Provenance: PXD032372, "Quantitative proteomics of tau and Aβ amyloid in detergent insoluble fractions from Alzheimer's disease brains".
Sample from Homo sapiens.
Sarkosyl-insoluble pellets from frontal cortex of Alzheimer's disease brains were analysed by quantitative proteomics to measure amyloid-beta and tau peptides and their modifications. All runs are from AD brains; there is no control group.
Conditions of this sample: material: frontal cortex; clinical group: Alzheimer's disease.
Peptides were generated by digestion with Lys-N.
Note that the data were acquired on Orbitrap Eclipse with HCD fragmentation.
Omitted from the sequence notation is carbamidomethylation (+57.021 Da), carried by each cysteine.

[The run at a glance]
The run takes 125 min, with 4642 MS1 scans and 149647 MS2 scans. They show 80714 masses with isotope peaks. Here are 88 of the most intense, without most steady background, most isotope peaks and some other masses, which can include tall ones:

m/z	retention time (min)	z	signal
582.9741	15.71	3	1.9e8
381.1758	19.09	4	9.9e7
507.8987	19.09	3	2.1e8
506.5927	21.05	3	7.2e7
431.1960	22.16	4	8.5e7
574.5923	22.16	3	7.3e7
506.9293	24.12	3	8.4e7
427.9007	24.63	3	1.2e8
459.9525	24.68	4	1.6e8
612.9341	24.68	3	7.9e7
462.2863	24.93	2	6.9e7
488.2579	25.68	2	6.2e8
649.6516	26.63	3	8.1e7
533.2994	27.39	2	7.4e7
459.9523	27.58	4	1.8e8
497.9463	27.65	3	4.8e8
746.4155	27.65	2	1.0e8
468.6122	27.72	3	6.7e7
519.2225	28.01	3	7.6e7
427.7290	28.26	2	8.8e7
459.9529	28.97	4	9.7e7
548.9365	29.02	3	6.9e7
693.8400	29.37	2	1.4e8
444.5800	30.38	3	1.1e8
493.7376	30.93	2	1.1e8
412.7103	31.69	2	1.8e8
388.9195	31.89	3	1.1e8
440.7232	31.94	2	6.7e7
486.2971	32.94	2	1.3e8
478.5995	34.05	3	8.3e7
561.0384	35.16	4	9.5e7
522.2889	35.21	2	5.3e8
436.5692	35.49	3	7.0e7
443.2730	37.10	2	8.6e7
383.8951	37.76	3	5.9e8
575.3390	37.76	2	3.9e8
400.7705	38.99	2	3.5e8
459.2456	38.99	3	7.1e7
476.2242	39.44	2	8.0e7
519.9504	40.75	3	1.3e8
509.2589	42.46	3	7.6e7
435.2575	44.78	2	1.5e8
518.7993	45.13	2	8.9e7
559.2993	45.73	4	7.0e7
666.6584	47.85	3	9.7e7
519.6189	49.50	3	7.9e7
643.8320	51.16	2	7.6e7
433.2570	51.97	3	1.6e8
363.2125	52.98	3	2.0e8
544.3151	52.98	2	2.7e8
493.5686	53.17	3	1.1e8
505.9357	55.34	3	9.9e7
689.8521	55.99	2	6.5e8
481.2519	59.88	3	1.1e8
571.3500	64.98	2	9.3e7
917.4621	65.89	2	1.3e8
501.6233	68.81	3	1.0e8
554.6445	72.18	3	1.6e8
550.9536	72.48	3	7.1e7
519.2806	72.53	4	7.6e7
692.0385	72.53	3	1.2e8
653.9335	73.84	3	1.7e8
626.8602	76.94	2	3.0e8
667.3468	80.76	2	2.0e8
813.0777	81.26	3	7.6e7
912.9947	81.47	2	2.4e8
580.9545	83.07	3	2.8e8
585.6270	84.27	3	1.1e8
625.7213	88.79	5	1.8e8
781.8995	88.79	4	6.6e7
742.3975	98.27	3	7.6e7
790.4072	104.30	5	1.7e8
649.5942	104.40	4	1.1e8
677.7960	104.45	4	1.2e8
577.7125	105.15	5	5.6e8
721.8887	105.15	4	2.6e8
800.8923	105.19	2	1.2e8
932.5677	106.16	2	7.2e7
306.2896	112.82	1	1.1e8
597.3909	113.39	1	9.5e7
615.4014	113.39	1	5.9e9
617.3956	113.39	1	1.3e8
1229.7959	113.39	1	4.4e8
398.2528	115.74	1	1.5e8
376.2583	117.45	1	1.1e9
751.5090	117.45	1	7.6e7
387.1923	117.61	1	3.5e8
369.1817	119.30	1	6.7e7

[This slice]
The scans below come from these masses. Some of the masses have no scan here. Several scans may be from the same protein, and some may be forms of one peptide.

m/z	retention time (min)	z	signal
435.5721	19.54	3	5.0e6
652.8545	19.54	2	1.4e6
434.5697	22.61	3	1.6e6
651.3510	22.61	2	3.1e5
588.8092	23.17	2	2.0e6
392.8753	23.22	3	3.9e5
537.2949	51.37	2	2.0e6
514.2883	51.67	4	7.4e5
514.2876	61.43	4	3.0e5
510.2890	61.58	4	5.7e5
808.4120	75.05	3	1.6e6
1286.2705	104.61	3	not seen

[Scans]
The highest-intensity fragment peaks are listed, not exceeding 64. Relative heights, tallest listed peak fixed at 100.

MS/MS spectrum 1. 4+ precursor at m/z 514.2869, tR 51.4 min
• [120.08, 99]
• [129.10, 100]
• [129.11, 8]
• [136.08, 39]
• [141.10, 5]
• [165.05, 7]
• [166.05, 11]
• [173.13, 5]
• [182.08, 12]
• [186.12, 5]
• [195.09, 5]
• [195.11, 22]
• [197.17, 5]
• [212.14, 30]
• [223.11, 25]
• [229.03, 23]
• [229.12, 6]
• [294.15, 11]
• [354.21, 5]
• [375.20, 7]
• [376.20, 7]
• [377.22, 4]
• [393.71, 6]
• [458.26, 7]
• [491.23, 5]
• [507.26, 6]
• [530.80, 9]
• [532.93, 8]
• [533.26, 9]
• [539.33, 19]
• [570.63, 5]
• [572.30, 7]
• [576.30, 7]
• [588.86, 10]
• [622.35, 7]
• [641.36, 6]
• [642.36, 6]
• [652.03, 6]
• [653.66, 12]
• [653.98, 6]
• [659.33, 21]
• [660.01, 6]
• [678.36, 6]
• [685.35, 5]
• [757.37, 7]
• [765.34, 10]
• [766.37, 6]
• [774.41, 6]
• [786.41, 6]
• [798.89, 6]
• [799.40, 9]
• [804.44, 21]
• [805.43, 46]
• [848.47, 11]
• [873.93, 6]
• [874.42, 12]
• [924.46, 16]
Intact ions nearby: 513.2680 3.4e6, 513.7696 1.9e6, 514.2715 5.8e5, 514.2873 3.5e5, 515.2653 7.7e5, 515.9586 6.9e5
Best candidate: KTVEIKAIGHVIEEGGVKM(ox) [very likely, 90%]
Peak identities:
166.05: y1
294.15: y2
507.26: y5
765.34: y7
678.36: y13^2
458.26: b4
539.33: b10^2
588.86: b11^2
572.30: y6-CH4SO
212.14: b2-H2O
530.80: b10-NH3^2

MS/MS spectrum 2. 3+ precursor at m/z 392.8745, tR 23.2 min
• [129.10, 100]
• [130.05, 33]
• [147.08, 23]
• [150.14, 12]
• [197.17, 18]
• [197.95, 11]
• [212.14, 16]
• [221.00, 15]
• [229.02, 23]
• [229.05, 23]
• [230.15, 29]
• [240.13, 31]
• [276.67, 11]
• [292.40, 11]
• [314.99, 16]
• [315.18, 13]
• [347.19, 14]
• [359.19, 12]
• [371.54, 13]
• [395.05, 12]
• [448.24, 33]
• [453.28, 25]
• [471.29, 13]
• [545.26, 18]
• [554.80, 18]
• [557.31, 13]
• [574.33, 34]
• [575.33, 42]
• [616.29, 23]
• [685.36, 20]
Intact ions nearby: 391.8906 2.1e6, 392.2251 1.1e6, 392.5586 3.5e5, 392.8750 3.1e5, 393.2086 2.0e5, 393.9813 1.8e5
Best candidate: KETADAITKEA [near certain, 99%]
Peak identities:
347.19: y3
448.24: y4
359.19: b3
545.26: b5
616.29: b6
240.13: b2-H2O
230.15: a2

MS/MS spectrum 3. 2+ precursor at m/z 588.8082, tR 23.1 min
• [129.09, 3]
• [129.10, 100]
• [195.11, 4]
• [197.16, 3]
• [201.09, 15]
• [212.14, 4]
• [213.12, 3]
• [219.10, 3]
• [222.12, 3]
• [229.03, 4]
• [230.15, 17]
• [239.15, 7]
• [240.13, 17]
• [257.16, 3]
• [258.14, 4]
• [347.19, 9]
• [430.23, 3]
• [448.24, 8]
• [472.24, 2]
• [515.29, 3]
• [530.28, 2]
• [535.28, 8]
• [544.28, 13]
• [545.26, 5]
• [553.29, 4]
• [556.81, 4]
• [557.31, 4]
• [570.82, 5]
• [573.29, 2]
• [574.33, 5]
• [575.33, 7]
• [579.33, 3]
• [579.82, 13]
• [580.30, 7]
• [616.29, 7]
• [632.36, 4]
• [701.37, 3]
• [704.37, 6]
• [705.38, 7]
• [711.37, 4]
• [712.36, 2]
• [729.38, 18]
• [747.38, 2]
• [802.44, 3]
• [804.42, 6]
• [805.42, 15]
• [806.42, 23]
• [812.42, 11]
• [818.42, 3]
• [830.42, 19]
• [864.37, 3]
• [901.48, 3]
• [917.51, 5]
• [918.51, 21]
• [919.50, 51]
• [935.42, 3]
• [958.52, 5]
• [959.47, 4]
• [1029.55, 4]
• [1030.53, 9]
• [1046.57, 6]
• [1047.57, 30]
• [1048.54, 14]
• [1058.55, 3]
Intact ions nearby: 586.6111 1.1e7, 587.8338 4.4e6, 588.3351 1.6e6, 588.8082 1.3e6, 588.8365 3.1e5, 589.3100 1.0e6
Same neutral mass as scan 2, in a different charge state and at about the same time. Recurring here: that scan's b5, b6, y3 and y4.
Best candidate: KETADAITKEA [near certain, 99%]
Peak identities:
219.10: y2
347.19: y3
448.24: y4
632.36: y6
747.38: y7
818.42: y8
1048.54: y10
258.14: b2
430.23: b4
545.26: b5
616.29: b6
729.38: b7
830.42: b8
958.52: b9
544.28: b10^2
201.09: y2-H2O
901.48: y9-H2O
240.13: b2-H2O
711.37: b7-H2O
712.36: b7-NH3
812.42: b8-H2O
535.28: b10-H2O^2
230.15: a2
580.30: parent-NH3^2

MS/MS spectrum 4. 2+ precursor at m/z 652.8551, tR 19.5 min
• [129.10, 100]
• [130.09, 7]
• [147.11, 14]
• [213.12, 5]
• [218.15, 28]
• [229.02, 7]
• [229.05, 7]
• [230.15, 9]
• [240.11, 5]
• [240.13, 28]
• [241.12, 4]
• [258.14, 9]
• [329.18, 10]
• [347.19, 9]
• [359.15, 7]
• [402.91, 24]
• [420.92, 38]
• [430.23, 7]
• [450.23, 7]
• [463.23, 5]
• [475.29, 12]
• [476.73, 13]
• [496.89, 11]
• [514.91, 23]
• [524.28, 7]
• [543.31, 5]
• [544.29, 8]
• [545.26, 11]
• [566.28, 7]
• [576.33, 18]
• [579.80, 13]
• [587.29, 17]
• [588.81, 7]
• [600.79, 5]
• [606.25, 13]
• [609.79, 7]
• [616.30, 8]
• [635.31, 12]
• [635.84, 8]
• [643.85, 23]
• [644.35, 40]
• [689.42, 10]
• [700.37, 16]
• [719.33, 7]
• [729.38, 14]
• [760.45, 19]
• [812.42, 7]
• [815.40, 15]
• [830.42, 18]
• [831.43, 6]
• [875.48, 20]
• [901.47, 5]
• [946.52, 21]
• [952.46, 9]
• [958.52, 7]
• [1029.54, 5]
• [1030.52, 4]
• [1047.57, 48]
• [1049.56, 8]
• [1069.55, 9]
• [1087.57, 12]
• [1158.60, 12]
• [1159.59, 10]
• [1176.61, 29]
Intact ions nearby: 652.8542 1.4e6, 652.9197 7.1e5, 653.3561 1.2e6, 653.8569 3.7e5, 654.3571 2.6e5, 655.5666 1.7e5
Against scan 3, this peptide measures about 128.09 Da heavier. The peaks in common include that scan's b2, b4, b5, b6, b7, b8, b9 and b10^2. Shifted by that mass: scan 3's y2 to 347.19 (y3 here), y3 to 475.29 (y4 here), y4 to 576.33 (y5 here), y6 to 760.45 (y7 here), y7 to 875.48 (y8 here).
Best candidate: KETADAITKEAK [near certain, 99%]
Peak identities:
147.11: y1
218.15: y2
347.19: y3
475.29: y4
576.33: y5
689.42: y6
760.45: y7
875.48: y8
946.52: y9
1047.57: y10
524.28: y10^2
1176.61: y11
588.81: y11^2
258.14: b2
430.23: b4
545.26: b5
616.30: b6
729.38: b7
830.42: b8
958.52: b9
1087.57: b10
544.29: b10^2
1158.60: b11
579.80: b11^2
129.10: y1-H2O
130.09: y1-NH3
329.18: y3-H2O
1159.59: y11-NH3
240.13: b2-H2O
241.12: b2-NH3
812.42: b8-H2O
1069.55: b10-H2O
230.15: a2
643.85: parent-H2O^2
644.35: parent-NH3^2

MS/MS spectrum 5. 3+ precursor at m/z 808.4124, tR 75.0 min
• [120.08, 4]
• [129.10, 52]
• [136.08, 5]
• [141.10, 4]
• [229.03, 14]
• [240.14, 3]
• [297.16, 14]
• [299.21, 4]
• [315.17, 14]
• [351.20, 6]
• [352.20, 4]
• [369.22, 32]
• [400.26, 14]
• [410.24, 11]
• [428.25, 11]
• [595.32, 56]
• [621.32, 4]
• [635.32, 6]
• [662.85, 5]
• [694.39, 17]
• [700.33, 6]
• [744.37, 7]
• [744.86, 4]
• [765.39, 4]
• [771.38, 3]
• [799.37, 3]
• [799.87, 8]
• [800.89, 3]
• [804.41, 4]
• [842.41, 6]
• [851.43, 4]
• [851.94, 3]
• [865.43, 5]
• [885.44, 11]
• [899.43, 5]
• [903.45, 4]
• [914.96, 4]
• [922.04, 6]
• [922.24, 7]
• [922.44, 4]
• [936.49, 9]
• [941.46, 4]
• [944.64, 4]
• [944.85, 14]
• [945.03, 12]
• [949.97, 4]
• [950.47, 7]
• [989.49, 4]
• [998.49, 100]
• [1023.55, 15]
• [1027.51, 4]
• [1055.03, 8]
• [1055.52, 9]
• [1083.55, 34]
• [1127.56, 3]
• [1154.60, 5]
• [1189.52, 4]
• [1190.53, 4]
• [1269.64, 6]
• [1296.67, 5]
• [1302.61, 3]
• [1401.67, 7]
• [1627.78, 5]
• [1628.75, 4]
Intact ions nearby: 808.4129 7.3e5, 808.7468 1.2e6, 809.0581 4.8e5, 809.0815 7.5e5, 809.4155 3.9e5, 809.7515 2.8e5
Best candidate: (ac)-SKGLPETRTDAAMSELVPEPRP [near certain, 99%]
Peak identities:
369.22: y3
595.32: y5
694.39: y6
1023.55: y9
1154.60: y10
1296.67: y12
885.44: y16^2
949.97: y17^2
998.49: y18^2
1055.03: y19^2
1083.55: y20^2
315.17: b3
428.25: b4
1127.56: b10
1269.64: b12
635.32: b12^2
865.43: b16^2
914.96: b17^2
352.20: y3-NH3
941.46: y17-NH3^2
989.49: y18-H2O^2
240.14: b2-H2O
297.16: b3-H2O
410.24: b4-H2O
799.87: b15-H2O^2
400.26: a4
299.21: KGL internal
700.33: PETRTD internal
950.47: y17^2 M+1

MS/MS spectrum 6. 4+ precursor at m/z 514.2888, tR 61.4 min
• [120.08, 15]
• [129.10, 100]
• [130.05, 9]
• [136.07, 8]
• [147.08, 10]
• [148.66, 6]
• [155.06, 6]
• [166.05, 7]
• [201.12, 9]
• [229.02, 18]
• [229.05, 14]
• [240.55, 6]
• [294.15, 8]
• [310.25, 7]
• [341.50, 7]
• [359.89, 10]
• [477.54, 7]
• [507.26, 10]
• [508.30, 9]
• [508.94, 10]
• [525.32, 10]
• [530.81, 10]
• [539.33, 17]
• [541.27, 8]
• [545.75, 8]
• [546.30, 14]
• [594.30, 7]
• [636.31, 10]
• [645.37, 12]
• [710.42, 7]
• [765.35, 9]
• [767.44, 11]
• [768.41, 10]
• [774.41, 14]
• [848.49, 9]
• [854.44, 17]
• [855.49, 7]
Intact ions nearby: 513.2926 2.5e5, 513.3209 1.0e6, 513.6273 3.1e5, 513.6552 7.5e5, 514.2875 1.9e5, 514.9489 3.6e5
The same precursor as scan 1, but 10 min later. The peaks in common include scan 1's b10^2, y1, y2, y5 and y7.
Best candidate: KTVEIKAIGHVIEEGGVKM(ox) [very likely, 90%]
Peak identities:
166.05: y1
294.15: y2
507.26: y5
636.31: y6
765.35: y7
539.33: b10^2
359.89: b10^3
530.81: b10-NH3^2

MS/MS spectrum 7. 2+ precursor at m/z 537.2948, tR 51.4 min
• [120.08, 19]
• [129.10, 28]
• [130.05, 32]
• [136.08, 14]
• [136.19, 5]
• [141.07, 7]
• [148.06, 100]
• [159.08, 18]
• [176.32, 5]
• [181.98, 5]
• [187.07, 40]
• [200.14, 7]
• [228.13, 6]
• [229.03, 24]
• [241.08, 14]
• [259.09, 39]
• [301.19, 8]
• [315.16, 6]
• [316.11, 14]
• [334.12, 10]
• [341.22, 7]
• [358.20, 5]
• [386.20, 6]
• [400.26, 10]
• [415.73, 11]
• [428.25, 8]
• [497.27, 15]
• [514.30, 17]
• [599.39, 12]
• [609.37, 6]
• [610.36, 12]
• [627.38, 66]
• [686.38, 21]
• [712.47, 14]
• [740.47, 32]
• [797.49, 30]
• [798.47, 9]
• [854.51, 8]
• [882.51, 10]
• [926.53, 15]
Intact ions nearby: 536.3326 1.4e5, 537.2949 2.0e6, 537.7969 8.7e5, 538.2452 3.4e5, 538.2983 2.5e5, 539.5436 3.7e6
Best candidate: KATVNLLGEE [near certain, 99%]
Peak identities:
148.06: y1
334.12: y3
200.14: b2
301.19: b3
400.26: b4
514.30: b5
627.38: b6
740.47: b7
797.49: b8
926.53: b9
130.05: y1-H2O
259.09: y2-H2O
316.11: y3-H2O
497.27: b5-NH3
609.37: b6-H2O
610.36: b6-NH3
599.39: a6
712.47: a7
159.08: GE-CO internal
187.07: GE internal
228.13: NL internal
315.16: TVN internal
341.22: NLL internal
386.20: ATVN internal
428.25: TVNL internal

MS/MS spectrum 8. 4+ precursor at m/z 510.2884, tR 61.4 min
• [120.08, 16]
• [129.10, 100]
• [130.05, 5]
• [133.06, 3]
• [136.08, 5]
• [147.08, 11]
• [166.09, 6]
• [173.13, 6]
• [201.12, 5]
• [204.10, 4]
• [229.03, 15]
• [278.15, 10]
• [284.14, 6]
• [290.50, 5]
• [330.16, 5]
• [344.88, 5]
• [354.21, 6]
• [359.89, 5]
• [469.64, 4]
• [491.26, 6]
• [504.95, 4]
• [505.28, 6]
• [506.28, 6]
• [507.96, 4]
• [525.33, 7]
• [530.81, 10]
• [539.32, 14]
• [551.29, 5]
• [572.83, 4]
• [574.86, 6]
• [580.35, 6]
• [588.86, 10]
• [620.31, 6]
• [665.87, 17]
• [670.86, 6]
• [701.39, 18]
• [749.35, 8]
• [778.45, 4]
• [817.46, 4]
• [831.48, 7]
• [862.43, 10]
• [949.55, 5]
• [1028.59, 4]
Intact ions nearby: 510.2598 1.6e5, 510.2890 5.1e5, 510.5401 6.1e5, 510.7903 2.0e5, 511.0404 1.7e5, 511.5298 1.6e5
Relative to scan 1, this peptide measures about 15.99 Da lighter. Recurring here: scan 1's b10^2 and b11^2. Moved by the same mass: that scan's y2 to 278.15, y5 to 491.26, y7 to 749.35.
Best candidate: KTVEIKAIGHVIEEGGVKM [very likely, 90%]
Peak identities:
278.15: y2
491.26: y5
620.31: y6
749.35: y7
862.43: y8
539.32: b10^2
359.89: b10^3
588.86: b11^2
831.48: b16^2
530.81: b10-NH3^2
580.35: b11-NH3^2
330.16: TVE internal

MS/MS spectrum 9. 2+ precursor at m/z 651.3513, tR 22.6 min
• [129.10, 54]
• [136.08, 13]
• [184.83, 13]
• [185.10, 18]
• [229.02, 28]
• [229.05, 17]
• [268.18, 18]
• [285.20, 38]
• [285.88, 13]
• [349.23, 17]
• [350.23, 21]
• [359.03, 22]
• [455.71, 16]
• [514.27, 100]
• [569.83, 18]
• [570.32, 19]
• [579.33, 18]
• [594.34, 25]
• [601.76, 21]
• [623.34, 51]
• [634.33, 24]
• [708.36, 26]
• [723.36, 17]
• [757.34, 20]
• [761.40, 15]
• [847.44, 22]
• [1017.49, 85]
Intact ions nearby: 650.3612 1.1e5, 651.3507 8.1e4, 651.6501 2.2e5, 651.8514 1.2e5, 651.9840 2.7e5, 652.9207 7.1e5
Best candidate: KRPPDEQRLY [very likely, 90%]
Peak identities:
579.33: y4
708.36: y5
1017.49: y8
285.20: b2
594.34: b5
268.18: b2-NH3
136.08: imm. Y

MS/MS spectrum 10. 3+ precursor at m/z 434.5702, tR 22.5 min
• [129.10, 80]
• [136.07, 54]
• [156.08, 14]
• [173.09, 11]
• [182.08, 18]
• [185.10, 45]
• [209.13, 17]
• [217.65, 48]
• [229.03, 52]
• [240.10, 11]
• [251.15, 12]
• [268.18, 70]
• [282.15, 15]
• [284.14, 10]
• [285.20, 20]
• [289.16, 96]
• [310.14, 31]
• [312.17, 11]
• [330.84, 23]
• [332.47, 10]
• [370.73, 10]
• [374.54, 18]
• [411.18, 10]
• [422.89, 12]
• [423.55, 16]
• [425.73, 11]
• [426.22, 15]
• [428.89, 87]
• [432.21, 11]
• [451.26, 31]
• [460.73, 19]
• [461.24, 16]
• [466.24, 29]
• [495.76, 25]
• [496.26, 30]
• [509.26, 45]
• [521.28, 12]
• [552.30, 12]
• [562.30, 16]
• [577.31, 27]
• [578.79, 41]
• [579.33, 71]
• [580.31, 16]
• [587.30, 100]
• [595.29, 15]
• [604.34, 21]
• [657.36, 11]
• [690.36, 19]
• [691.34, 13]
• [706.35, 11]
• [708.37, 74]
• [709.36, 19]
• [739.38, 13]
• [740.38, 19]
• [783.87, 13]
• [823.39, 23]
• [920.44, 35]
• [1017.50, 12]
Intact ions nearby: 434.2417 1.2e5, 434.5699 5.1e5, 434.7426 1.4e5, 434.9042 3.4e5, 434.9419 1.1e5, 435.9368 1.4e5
The same neutral mass as scan 9, at another charge and at about the same time. The peaks in common include that scan's b2, y4, y5 and y8.
Best candidate: KRPPDEQRLY [near certain, 99%]
Peak identities:
182.08: y1
451.26: y3
579.33: y4
708.37: y5
823.39: y6
920.44: y7
460.73: y7^2
1017.50: y8
509.26: y8^2
587.30: y9^2
285.20: b2
426.22: b7^2
562.30: y4-NH3
690.36: y5-H2O
691.34: y5-NH3
578.79: y9-NH3^2
268.18: b2-NH3
577.31: b5-NH3
289.16: b5-NH3^2
706.35: b6-NH3
495.76: b8-NH3^2
552.30: b9-NH3^2
428.89: parent-NH3^3
310.14: PPD internal
466.24: RPPD internal
136.07: imm. Y
496.26: b8-NH3^2 M+1

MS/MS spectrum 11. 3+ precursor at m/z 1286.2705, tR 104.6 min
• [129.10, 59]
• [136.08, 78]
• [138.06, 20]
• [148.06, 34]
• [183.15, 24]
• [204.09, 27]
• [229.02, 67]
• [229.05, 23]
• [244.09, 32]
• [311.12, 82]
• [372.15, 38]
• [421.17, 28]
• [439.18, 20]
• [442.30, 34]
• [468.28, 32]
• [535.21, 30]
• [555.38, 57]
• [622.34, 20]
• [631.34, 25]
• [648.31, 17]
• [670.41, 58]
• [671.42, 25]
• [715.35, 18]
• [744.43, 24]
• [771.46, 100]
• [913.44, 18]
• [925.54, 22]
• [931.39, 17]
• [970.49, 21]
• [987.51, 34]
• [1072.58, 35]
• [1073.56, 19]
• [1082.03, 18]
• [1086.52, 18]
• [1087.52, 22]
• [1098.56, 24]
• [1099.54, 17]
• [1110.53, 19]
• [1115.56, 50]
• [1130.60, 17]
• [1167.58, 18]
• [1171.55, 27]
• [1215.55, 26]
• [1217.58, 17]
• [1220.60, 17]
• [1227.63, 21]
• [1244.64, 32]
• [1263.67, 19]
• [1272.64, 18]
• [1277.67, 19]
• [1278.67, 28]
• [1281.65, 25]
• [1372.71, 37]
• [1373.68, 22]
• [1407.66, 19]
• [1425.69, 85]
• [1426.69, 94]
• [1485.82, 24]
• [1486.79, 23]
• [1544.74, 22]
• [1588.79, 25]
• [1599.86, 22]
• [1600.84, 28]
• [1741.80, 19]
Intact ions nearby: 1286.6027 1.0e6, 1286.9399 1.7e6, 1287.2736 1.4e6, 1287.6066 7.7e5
Best candidate: KLTVIDTPGFGDQINNENCWEPIEKYINEQYE [near certain, 99%]
Peak identities:
148.06: y1
311.12: y2
439.18: y3
1086.52: y8
1215.55: y9
1425.69: y11
442.30: b4
555.38: b5
670.41: b6
771.46: b7
925.54: b9
1072.58: b10
1244.64: b12
1372.71: b13
1485.82: b14
1599.86: b15
421.17: y3-H2O
1407.66: y11-H2O
1227.63: b12-NH3
913.44: b17-NH3^2
970.49: b18-NH3^2
244.09: DQ internal
372.15: NEQ internal
468.28: PIEK internal
535.21: NEQY internal
631.34: PIEKY internal
744.43: PIEKYI internal
136.08: imm. Y
1087.52: y8 M+1
1426.69: y11 M+1

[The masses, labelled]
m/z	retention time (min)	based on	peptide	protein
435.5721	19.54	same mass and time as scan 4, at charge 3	KETADAITKEAK	REEP5
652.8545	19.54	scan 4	KETADAITKEAK	REEP5
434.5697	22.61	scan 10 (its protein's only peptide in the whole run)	KRPPDEQRLY	ELOB (rests on one peptide)
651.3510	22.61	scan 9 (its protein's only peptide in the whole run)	KRPPDEQRLY	ELOB (rests on one peptide)
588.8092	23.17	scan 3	KETADAITKEA	REEP5
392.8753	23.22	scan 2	KETADAITKEA	REEP5
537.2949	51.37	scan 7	KATVNLLGEE	REEP5
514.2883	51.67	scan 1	KTVEIKAIGHVIEEGGVKM(ox)	SEPTIN3
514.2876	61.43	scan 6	KTVEIKAIGHVIEEGGVKM(ox)	SEPTIN3
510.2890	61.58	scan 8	KTVEIKAIGHVIEEGGVKM	SEPTIN3
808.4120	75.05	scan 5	(ac)-SKGLPETRTDAAMSELVPEPRP	SEPTIN3
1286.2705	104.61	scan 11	KLTVIDTPGFGDQINNENCWEPIEKYINEQYE	SEPTIN3

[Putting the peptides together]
- Scans 1, 5, 6, 8 and 11: 3 peptides of Neuronal-specific septin-3 (SEPTIN3, Q9UH03). These scans cover residues 2-23 and 101-151 of its 358 residues.
- Scans 2, 3, 4 and 7: 3 peptides of Receptor expression-enhancing protein 5 (REEP5, Q00765). These scans cover residues 164-185 of its 189 residues.